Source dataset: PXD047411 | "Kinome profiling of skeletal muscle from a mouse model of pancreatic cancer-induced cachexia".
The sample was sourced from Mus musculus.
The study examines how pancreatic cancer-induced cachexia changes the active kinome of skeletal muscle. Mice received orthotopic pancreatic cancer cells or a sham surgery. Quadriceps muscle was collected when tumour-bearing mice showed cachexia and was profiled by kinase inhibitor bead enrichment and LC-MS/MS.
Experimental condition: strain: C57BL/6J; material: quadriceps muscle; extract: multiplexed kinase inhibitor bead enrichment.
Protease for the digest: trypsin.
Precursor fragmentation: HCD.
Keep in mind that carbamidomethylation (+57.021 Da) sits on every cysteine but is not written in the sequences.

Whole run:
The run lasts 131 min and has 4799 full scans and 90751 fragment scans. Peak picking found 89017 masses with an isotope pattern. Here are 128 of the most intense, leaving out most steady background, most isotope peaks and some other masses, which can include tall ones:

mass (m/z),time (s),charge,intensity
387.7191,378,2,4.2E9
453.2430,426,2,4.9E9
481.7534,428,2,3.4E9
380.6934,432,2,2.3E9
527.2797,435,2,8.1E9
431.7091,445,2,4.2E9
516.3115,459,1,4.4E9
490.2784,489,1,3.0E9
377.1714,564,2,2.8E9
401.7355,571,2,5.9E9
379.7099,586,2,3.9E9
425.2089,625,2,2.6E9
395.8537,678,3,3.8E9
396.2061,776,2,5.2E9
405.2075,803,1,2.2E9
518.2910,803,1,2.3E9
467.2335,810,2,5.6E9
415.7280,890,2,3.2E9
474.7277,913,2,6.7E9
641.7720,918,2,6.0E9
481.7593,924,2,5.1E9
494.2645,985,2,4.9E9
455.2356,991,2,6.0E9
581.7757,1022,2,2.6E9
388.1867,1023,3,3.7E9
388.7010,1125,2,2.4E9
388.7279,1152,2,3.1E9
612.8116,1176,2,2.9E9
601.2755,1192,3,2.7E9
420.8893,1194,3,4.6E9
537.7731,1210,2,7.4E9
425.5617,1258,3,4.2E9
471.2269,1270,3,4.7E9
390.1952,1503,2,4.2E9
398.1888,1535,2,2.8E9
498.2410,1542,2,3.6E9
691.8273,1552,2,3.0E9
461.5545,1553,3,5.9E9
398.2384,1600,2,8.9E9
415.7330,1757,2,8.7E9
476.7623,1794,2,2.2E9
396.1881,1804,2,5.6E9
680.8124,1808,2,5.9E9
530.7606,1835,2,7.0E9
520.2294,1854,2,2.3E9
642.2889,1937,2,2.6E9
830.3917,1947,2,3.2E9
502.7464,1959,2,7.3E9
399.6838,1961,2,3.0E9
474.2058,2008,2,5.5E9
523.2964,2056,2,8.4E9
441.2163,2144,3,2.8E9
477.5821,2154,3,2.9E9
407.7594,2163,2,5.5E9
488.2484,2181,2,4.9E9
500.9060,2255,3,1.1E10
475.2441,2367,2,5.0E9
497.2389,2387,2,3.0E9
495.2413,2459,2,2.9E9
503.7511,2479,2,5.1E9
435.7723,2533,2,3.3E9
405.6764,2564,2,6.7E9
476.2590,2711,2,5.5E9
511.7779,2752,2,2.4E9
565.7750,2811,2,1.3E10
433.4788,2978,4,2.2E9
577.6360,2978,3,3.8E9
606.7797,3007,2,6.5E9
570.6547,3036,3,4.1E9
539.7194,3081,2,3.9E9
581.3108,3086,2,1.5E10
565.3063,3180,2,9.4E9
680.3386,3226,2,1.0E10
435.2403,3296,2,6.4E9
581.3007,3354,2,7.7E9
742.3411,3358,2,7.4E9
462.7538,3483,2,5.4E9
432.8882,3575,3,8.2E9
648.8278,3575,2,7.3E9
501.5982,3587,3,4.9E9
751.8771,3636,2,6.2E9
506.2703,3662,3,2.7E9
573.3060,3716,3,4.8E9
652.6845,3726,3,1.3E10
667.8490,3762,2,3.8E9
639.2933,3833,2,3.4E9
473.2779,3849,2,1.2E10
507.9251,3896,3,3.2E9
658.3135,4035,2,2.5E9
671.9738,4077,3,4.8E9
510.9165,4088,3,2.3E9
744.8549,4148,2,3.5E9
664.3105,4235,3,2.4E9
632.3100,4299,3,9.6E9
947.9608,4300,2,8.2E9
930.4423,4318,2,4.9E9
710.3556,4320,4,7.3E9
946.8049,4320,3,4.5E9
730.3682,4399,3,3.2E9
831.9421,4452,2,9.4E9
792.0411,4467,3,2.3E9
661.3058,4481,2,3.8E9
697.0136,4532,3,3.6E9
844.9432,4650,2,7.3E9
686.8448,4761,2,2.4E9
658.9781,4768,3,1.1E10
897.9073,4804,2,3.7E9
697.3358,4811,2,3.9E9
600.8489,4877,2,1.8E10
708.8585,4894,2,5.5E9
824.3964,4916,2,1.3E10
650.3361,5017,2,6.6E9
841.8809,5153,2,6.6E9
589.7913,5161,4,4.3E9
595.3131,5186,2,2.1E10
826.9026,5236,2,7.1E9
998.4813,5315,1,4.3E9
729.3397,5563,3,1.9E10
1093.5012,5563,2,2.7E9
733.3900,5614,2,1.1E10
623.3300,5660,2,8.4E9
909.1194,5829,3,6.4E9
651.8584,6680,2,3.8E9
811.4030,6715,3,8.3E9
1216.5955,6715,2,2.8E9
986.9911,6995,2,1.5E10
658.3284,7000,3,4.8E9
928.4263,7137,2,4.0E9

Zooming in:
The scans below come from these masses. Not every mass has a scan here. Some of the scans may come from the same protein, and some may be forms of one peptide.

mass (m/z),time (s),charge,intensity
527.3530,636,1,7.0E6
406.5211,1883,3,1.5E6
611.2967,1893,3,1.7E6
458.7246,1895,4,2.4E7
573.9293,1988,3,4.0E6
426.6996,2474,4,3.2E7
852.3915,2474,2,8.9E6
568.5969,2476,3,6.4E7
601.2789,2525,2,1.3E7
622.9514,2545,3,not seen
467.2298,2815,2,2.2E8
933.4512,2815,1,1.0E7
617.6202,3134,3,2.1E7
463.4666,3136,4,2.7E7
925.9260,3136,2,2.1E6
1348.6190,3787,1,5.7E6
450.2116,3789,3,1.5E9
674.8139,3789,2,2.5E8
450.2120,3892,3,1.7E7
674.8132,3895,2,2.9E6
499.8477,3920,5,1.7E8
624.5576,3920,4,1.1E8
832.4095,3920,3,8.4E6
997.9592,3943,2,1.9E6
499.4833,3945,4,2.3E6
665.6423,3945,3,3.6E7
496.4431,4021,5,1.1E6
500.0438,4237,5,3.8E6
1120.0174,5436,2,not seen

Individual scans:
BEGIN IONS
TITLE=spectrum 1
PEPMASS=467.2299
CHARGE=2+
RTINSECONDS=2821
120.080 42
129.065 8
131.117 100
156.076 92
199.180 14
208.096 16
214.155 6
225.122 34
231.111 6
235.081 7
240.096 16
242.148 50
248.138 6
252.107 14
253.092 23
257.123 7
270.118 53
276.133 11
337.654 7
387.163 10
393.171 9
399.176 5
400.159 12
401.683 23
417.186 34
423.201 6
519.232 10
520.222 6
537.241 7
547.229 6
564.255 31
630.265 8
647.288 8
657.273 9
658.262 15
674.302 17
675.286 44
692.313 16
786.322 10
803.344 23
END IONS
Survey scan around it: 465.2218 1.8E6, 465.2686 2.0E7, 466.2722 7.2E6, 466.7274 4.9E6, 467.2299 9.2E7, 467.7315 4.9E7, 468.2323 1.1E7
Peak assignments:
- 156.08: y1
- 270.12: y2
- 417.19: y3
- 564.26: y4
- 692.31: y5
- 242.15: b2
- 252.11: y2-H2O
- 253.09: y2-NH3
- 399.18: y3-H2O
- 400.16: y3-NH3
- 547.23: y4-NH3
- 675.29: y5-NH3
- 803.34: y6-NH3
- 225.12: b2-NH3
- 214.16: a2
- 248.14: internal QF-CO
- 257.12: internal QQ
- 276.13: internal QF
- 423.20: internal QFF
- 537.24: internal QFFN
- 120.08: F immonium
Proposed peptide: LQQFFNH 99%
From: Myosin-4 (Myh4, Q5SX39) (or a close relative)

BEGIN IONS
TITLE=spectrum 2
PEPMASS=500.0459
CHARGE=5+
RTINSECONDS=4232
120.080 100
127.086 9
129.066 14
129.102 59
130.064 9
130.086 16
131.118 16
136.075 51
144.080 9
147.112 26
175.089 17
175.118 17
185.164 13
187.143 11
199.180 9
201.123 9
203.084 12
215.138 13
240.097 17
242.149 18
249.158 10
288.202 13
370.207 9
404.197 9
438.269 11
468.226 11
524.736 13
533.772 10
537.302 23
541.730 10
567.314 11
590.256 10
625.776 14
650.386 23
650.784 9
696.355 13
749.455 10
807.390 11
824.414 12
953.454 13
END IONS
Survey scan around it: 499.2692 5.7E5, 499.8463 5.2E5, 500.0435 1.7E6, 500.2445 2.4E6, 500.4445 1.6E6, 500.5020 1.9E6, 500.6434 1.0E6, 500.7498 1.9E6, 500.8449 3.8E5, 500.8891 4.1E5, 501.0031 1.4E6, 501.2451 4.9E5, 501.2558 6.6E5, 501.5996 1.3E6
Peak assignments:
- 147.11: y1
- 438.27: y3
- 567.31: y4
- 696.36: y5
- 824.41: y6
- 953.45: y7
- 533.77: y8²⁺
- 242.15: b2
- 370.21: b3
- 129.10: y1-H2O
- 130.09: y1-NH3
- 807.39: y6-NH3
- 404.20: y6-NH3²⁺
- 468.23: y7-H2O²⁺
- 120.08: F immonium
- 136.08: Y immonium
Proposed peptide: LQQFFNHHMFVLEQEEYKK at M+1 55%; alternatively LQQFFN[+0.9840]HHMFVLEQEEYKK 30%
From: Myosin-4 (Myh4, Q5SX39) (or a close relative)

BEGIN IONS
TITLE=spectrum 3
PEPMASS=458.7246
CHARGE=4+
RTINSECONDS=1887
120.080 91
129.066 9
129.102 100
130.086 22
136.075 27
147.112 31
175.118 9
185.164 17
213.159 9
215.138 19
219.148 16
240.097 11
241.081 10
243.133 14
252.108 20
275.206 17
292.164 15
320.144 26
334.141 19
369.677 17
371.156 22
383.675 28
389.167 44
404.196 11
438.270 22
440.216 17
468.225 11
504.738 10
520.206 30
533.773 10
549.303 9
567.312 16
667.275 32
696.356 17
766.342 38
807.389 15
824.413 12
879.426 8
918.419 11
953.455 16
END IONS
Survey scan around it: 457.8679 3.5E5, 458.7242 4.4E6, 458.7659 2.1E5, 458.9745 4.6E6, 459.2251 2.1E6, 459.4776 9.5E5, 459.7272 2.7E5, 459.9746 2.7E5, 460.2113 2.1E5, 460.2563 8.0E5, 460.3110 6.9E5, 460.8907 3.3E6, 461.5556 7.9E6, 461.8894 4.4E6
Peak assignments:
- 147.11: y1
- 275.21: y2
- 438.27: y3
- 567.31: y4
- 696.36: y5
- 824.41: y6
- 953.46: y7
- 533.77: y8²⁺
- 252.11: b2
- 389.17: b3
- 520.21: b4
- 667.28: b5
- 334.14: b5²⁺
- 766.34: b6
- 383.68: b6²⁺
- 879.43: b7
- 440.22: b7²⁺
- 504.74: b8²⁺
- 129.10: y1-H2O
- 130.09: y1-NH3
- 549.30: y4-H2O
- 807.39: y6-NH3
- 404.20: y6-NH3²⁺
- 468.23: y7-H2O²⁺
- 371.16: b3-H2O
- 185.16: internal VL-CO
- 213.16: internal VL
- 215.14: internal LE-CO
- 243.13: internal LE
- 292.16: internal YK
- 120.08: F immonium
- 136.08: Y immonium
Proposed peptide: NHHMFVLEQEEYKK 98%
From: Myosin-4 (Myh4, Q5SX39) (or a close relative)

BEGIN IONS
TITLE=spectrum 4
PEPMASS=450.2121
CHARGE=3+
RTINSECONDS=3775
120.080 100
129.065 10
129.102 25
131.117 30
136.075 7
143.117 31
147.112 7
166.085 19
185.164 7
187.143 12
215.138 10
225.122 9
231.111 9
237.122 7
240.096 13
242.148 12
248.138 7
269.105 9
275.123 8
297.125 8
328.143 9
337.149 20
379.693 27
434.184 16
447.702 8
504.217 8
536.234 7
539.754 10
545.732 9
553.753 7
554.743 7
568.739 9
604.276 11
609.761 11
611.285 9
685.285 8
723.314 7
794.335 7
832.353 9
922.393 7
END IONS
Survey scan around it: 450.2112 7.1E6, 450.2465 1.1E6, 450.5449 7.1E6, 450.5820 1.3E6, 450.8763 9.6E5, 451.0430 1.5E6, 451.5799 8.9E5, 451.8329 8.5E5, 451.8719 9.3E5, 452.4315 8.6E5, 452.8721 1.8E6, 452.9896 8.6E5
Against scan 1, the neutral mass is about 415.17 Da heavier. Recurring here: scan 1's b2. Shifted by that mass: that scan's y2 to 685.29 (y5 here), y3 to 832.35 (y6 here).
Peak assignments:
- 166.09: y1
- 297.13: y2
- 434.18: y3
- 685.29: y5
- 832.35: y6
- 242.15: b2
- 545.73: y8-NH3²⁺
- 609.76: y9-NH3²⁺
- 225.12: b2-NH3
- 536.23: internal FNHH
- 120.08: F immonium
Proposed peptide: LQQFFNHHMF 99%
From: Myosin-4 (Myh4, Q5SX39) (or a close relative)

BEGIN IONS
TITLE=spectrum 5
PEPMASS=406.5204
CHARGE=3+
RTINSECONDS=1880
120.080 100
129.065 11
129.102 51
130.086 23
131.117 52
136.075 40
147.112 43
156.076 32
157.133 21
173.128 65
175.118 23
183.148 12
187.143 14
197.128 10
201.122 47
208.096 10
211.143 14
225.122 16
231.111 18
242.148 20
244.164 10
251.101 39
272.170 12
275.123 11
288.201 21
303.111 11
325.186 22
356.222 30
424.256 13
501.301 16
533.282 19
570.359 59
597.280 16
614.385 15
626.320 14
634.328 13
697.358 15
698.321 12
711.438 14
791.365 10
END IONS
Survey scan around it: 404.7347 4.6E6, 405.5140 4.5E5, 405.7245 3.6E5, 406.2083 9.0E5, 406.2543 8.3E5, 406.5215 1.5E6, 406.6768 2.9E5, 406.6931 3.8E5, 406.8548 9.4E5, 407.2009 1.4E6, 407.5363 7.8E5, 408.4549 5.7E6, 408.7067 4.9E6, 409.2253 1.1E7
Peak assignments: no assignments
Proposed peptide: no confident match

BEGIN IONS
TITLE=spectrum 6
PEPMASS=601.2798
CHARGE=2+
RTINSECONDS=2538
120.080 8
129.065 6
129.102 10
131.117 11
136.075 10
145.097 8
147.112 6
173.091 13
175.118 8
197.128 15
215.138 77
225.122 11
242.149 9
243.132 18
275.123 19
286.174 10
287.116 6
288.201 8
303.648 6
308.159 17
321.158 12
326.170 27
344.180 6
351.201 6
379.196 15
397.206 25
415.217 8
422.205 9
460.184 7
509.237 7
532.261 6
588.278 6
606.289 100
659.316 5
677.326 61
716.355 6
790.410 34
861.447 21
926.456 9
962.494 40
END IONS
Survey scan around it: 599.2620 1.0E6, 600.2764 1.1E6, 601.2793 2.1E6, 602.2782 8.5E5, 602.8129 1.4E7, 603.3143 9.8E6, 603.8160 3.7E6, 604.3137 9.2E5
Peak assignments: no assignments
Proposed peptide: not identified

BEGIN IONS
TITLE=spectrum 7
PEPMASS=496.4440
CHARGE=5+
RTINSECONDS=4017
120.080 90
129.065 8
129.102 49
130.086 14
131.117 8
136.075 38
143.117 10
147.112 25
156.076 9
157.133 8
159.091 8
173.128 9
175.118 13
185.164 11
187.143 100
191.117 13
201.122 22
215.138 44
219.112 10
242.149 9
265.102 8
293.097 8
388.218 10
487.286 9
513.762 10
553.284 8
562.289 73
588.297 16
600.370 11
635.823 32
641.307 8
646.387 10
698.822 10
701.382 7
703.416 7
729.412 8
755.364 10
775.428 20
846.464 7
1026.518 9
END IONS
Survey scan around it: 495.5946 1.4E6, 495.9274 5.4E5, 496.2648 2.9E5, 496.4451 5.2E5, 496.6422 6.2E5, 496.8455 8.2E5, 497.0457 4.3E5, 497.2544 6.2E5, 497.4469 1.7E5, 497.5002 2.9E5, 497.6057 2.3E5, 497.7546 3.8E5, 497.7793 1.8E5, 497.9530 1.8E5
Peak assignments: no assignments
Proposed peptide: not identified

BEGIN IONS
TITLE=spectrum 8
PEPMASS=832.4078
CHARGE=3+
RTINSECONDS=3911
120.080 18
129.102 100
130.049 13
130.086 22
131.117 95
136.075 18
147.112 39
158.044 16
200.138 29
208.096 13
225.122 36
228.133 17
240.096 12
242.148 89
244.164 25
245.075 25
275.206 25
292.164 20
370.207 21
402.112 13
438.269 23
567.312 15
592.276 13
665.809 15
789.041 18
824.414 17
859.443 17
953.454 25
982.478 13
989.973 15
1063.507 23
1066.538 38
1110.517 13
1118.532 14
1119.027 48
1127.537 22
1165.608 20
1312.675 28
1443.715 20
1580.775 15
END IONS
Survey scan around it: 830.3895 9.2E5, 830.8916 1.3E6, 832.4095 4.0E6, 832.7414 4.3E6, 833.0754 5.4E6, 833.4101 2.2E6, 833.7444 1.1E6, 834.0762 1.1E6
Against scan 3, this peptide measures about 663.33 Da heavier. Shared peaks include that scan's y1, y2, y3, y4, y6 and y7. Shifted by that mass, divided by the ion's charge: that scan's b5²⁺ to 665.81 (b10²⁺ here).
Peak assignments:
- 147.11: y1
- 275.21: y2
- 438.27: y3
- 567.31: y4
- 824.41: y6
- 953.45: y7
- 1066.54: y8
- 1165.61: y9
- 1312.68: y10
- 1443.72: y11
- 1580.78: y12
- 989.97: y15²⁺
- 1063.51: y16²⁺
- 1127.54: y17²⁺
- 242.15: b2
- 370.21: b3
- 592.28: b9²⁺
- 665.81: b10²⁺
- 129.10: y1-H2O
- 130.09: y1-NH3
- 1118.53: y17-H2O²⁺
- 1119.03: y17-NH3²⁺
- 225.12: b2-NH3
- 292.16: internal YK
- 120.08: F immonium
- 136.08: Y immonium
Proposed peptide: LQQFFNHHMFVLEQEEYKK 99%
From: Myosin-4 (Myh4, Q5SX39) (or a close relative)

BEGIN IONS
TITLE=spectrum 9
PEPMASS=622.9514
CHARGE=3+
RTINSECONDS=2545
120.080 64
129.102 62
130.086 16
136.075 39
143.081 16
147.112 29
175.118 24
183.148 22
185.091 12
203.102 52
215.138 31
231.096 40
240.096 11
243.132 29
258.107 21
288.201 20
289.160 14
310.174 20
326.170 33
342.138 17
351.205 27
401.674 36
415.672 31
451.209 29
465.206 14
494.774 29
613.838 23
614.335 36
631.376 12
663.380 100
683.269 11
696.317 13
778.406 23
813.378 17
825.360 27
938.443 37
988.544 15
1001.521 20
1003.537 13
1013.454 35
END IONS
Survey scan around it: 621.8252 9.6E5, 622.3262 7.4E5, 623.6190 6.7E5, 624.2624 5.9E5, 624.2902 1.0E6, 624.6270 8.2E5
Peak assignments:
- 147.11: y1
- 310.17: y2
- 696.32: y5
- 825.36: y6
- 938.44: y7
- 683.27: b5
- 342.14: b5²⁺
- 415.67: b6²⁺
- 465.21: b7²⁺
- 129.10: y1-H2O
- 130.09: y1-NH3
- 120.08: F immonium
- 136.08: Y immonium
Proposed peptide: FNHHM[+15.9949]FVLEQEEYK 98%
From: Myosin-4 (Myh4, Q5SX39) (or a close relative)

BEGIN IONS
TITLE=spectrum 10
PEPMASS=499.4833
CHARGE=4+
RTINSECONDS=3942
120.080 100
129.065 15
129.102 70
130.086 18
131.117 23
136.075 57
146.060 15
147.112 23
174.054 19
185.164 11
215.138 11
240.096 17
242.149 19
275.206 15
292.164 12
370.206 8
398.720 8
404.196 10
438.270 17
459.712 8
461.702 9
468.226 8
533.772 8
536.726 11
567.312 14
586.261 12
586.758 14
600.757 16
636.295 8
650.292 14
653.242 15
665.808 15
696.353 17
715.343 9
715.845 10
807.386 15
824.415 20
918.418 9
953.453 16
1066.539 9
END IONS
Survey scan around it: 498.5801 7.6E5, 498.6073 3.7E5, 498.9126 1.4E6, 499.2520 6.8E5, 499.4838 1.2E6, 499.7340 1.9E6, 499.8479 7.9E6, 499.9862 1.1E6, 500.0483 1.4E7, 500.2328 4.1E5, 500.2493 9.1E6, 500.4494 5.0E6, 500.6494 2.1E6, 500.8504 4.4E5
Relative to scan 3, the neutral mass is about 163.03 Da heavier. Recurring here: that scan's y1, y2, y3, y4, y5, y6, y7 and y8²⁺.
Peak assignments:
- 147.11: y1
- 275.21: y2
- 438.27: y3
- 567.31: y4
- 696.35: y5
- 824.42: y6
- 953.45: y7
- 1066.54: y8
- 533.77: y8²⁺
- 650.29: b10²⁺
- 129.10: y1-H2O
- 130.09: y1-NH3
- 807.39: y6-NH3
- 404.20: y6-NH3²⁺
- 468.23: y7-H2O²⁺
- 292.16: internal YK
- 120.08: F immonium
- 136.08: Y immonium
Proposed peptide: FNHHM[+15.9949]FVLEQEEYKK 85%
From: Myosin-4 (Myh4, Q5SX39) (or a close relative)

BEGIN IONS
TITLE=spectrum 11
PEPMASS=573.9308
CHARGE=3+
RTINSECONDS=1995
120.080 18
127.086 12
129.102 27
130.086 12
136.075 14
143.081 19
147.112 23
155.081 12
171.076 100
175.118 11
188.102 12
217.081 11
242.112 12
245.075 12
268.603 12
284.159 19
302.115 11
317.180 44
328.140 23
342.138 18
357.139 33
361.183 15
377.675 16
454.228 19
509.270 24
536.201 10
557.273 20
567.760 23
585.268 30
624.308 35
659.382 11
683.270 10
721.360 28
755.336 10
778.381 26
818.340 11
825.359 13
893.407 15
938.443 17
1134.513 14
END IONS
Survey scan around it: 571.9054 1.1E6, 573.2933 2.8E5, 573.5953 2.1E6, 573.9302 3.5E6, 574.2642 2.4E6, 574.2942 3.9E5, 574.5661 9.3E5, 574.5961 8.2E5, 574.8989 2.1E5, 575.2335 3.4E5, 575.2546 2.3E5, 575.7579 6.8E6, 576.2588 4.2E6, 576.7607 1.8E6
Against scan 9, the neutral mass is about 147.06 Da lighter. Shared peaks include scan 9's y1, y6 and y7. Shifted by that mass, divided by the ion's charge: that scan's b5 to 536.20 (b4 here), b5²⁺ to 268.60 (b4²⁺ here), b6²⁺ to 342.14 (b5²⁺ here).
Peak assignments:
- 147.11: y1
- 825.36: y6
- 938.44: y7
- 536.20: b4
- 268.60: b4²⁺
- 683.27: b5
- 342.14: b5²⁺
- 129.10: y1-H2O
- 130.09: y1-NH3
- 1134.51: b9-H2O
- 567.76: b9-H2O²⁺
- 120.08: F immonium
- 136.08: Y immonium
Proposed peptide: NHHM[+15.9949]FVLEQEEYK 80%
From: Myosin-4 (Myh4, Q5SX39) (or a close relative), if the peptide is right

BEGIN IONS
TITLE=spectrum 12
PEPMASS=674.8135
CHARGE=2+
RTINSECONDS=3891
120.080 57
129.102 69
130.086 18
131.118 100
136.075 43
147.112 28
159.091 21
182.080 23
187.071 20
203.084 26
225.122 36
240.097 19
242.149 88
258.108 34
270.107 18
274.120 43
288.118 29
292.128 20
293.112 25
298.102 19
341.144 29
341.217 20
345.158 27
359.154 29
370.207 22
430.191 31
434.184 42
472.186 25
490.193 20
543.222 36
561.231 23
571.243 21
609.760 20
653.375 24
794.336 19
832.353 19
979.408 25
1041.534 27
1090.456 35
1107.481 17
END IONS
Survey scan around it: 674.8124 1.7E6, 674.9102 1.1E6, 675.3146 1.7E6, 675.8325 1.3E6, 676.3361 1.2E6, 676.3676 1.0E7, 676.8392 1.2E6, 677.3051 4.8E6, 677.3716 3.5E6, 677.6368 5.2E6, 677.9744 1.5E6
Same neutral mass as scan 4, at another charge, but 2 min later. Shared peaks include scan 4's b2, y3 and y6.
Peak assignments:
- 434.18: y3
- 571.24: y4
- 832.35: y6
- 1107.48: y8
- 242.15: b2
- 370.21: b3
- 1090.46: y8-NH3
- 609.76: y9-NH3²⁺
- 225.12: b2-NH3
- 120.08: F immonium
Proposed peptide: LQQFFNHHMF 99%
From: Myosin-4 (Myh4, Q5SX39) (or a close relative)

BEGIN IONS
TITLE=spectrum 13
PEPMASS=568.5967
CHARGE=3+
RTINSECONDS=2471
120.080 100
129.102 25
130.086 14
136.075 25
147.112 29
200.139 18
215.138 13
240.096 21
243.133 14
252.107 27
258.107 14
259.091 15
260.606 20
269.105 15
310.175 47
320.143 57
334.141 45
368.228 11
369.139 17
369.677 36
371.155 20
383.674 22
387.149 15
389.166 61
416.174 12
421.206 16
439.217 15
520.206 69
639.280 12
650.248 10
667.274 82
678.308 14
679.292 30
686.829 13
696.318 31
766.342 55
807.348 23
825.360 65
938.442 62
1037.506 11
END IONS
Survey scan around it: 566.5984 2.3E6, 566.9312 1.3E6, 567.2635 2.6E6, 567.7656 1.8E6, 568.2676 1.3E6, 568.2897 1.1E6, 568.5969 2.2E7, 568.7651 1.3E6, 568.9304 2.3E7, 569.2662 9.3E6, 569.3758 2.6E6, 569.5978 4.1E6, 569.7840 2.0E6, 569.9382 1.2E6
Relative to scan 3, this peptide measures about 128.10 Da lighter. The peaks in common include scan 3's b2, b3, b4, b5, b5²⁺, b6, b6²⁺ and y1. Moved by the same mass: scan 3's y3 to 310.18 (y2 here), y4 to 439.22 (y3 here), y6 to 696.32 (y5 here), y7 to 825.36 (y6 here).
Peak assignments:
- 147.11: y1
- 310.18: y2
- 439.22: y3
- 696.32: y5
- 825.36: y6
- 938.44: y7
- 1037.51: y8
- 252.11: b2
- 389.17: b3
- 520.21: b4
- 260.61: b4²⁺
- 667.27: b5
- 334.14: b5²⁺
- 766.34: b6
- 383.67: b6²⁺
- 129.10: y1-H2O
- 130.09: y1-NH3
- 421.21: y3-H2O
- 678.31: y5-H2O
- 679.29: y5-NH3
- 807.35: y6-H2O
- 371.16: b3-H2O
- 650.25: b5-NH3
- 639.28: a5
- 215.14: internal LE-CO
- 240.10: internal EQ-H2O
- 243.13: internal LE
- 258.11: internal EQ
- 259.09: internal EE
- 269.11: internal HM
- 369.14: internal EQE-H2O
- 387.15: internal EQE
- 416.17: internal HMF
- 120.08: F immonium
- 136.08: Y immonium
Proposed peptide: NHHMFVLEQEEYK 99%
From: Myosin-4 (Myh4, Q5SX39) (or a close relative)

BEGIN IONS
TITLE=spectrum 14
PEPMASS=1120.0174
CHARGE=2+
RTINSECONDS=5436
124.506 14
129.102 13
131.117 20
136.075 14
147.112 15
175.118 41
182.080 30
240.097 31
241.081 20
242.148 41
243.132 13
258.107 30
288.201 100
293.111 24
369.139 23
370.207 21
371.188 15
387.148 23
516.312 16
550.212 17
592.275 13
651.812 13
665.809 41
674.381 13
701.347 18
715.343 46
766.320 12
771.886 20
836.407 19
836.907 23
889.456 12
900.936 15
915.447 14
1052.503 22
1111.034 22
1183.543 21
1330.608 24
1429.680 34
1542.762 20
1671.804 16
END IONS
Against scan 8, this peptide measures about 256.18 Da lighter. Recurring here: scan 8's b2, b3, b9²⁺ and b10²⁺.
Peak assignments:
- 182.08: y1
- 242.15: b2
- 370.21: b3
- 915.45: b7
- 1052.50: b8
- 1183.54: b9
- 592.28: b9²⁺
- 1330.61: b10
- 665.81: b10²⁺
- 1429.68: b11
- 715.34: b11²⁺
- 1542.76: b12
- 771.89: b12²⁺
- 1671.80: b13
- 836.41: b13²⁺
- 293.11: y2-H2O
- 550.21: y4-H2O
- 240.10: internal EQ-H2O
- 243.13: internal LE
- 258.11: internal EQ
- 369.14: internal EQE-H2O
- 387.15: internal EQE
- 136.08: Y immonium
- 836.91: b13²⁺+i
Proposed peptide: LQQFFNHHMFVLEQEEY 99%
From: Myosin-4 (Myh4, Q5SX39) (or a close relative)

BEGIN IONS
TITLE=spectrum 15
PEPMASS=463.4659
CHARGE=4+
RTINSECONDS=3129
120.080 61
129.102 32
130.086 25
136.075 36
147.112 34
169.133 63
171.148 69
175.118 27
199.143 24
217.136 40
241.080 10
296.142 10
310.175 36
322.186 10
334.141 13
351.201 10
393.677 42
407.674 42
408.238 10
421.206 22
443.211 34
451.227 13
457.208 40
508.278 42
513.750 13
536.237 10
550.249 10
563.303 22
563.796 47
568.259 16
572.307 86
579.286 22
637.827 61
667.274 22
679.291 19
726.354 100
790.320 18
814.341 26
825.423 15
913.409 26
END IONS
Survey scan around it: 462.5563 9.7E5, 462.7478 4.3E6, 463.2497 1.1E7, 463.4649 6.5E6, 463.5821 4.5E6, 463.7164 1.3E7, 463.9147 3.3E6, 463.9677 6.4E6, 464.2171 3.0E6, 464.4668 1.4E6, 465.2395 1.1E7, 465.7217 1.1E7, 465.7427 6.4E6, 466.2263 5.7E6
Relative to scan 9, the neutral mass is about 16.00 Da lighter. Recurring here: scan 9's y1 and y2. Shifted by that mass, divided by the ion's charge: that scan's b5 to 667.27, b5²⁺ to 334.14, b6²⁺ to 407.67, b7²⁺ to 457.21.
Peak assignments:
- 147.11: y1
- 310.18: y2
- 568.26: y4
- 536.24: b4
- 667.27: b5
- 334.14: b5²⁺
- 814.34: b6
- 407.67: b6²⁺
- 913.41: b7
- 457.21: b7²⁺
- 513.75: b8²⁺
- 129.10: y1-H2O
- 130.09: y1-NH3
- 421.21: y3-H2O
- 550.25: y4-H2O
- 679.29: y5-NH3
- 120.08: F immonium
- 136.08: Y immonium
Proposed peptide: FNHHMFVLEQEEYK 99%
From: Myosin-4 (Myh4, Q5SX39) (or a close relative)

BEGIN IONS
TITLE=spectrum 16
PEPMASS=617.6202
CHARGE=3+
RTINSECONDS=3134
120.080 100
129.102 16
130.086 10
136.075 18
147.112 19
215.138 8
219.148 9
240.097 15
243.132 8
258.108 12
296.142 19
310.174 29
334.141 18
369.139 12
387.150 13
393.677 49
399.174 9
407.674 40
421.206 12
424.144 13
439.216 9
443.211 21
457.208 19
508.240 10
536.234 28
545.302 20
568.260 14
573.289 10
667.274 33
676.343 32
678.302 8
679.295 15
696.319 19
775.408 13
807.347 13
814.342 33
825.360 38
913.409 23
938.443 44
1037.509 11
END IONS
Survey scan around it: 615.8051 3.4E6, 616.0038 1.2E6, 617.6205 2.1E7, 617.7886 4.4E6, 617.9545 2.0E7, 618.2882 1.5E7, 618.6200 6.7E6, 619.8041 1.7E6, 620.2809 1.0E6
The same neutral mass as scan 15, in a different charge state and at about the same time. Shared peaks include scan 15's b5²⁺, b6, b6²⁺, b7, b7²⁺, y1, y2 and y4.
Peak assignments:
- 147.11: y1
- 310.17: y2
- 439.22: y3
- 568.26: y4
- 696.32: y5
- 825.36: y6
- 938.44: y7
- 1037.51: y8
- 399.17: b3
- 536.23: b4
- 667.27: b5
- 334.14: b5²⁺
- 814.34: b6
- 407.67: b6²⁺
- 913.41: b7
- 457.21: b7²⁺
- 129.10: y1-H2O
- 130.09: y1-NH3
- 421.21: y3-H2O
- 678.30: y5-H2O
- 679.30: y5-NH3
- 807.35: y6-H2O
- 508.24: a4
- 215.14: internal LE-CO
- 240.10: internal EQ-H2O
- 243.13: internal LE
- 258.11: internal EQ
- 369.14: internal EQE-H2O
- 387.15: internal EQE
- 120.08: F immonium
- 136.08: Y immonium
Proposed peptide: FNHHMFVLEQEEYK 99%
From: Myosin-4 (Myh4, Q5SX39) (or a close relative)

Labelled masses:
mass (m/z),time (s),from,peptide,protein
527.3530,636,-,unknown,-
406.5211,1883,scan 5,unknown,-
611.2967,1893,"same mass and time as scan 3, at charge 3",NHHMFVLEQEEYKK,Myh4 (or a close relative)
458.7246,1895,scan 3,NHHMFVLEQEEYKK,Myh4 (or a close relative)
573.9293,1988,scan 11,NHHM[+15.9949]FVLEQEEYK (uncertain),"Myh4 (or a close relative), if the peptide is right"
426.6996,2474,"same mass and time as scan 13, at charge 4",NHHMFVLEQEEYK,Myh4 (or a close relative)
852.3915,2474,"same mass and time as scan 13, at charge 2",NHHMFVLEQEEYK,Myh4 (or a close relative)
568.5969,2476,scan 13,NHHMFVLEQEEYK,Myh4 (or a close relative)
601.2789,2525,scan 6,unknown,-
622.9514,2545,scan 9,FNHHM[+15.9949]FVLEQEEYK,Myh4 (or a close relative)
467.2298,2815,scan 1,LQQFFNH,Myh4 (or a close relative)
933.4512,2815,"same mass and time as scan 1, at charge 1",LQQFFNH,Myh4 (or a close relative)
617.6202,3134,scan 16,FNHHMFVLEQEEYK,Myh4 (or a close relative)
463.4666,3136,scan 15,FNHHMFVLEQEEYK,Myh4 (or a close relative)
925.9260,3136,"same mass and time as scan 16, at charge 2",FNHHMFVLEQEEYK,Myh4 (or a close relative)
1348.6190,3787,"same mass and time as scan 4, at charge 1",LQQFFNHHMF,Myh4 (or a close relative)
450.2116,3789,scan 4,LQQFFNHHMF,Myh4 (or a close relative)
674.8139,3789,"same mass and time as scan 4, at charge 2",LQQFFNHHMF,Myh4 (or a close relative)
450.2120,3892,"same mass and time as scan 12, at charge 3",LQQFFNHHMF,Myh4 (or a close relative)
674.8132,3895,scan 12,LQQFFNHHMF,Myh4 (or a close relative)
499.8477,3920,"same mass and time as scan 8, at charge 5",LQQFFNHHMFVLEQEEYKK,Myh4 (or a close relative)
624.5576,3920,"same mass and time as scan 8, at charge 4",LQQFFNHHMFVLEQEEYKK,Myh4 (or a close relative)
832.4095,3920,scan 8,LQQFFNHHMFVLEQEEYKK,Myh4 (or a close relative)
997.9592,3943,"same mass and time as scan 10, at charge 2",FNHHM[+15.9949]FVLEQEEYKK,Myh4 (or a close relative)
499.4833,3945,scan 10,FNHHM[+15.9949]FVLEQEEYKK,Myh4 (or a close relative)
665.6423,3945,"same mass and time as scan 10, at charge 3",FNHHM[+15.9949]FVLEQEEYKK,Myh4 (or a close relative)
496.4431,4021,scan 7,unknown,-
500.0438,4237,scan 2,LQQFFNHHMFVLEQEEYKK at M+1 (uncertain),Myh4 (or a close relative)
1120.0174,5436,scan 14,LQQFFNHHMFVLEQEEY,Myh4 (or a close relative)

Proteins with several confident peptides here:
- Scans 1, 2, 3, 4, 8, 9, 10, 12, 13, 14, 15 and 16: 8 peptides of Myosin-4 (Myh4, Q5SX39). These scans cover residues 488-506 of its 1939 residues. Each could also come from a close relative. Scan 11 may belong here too.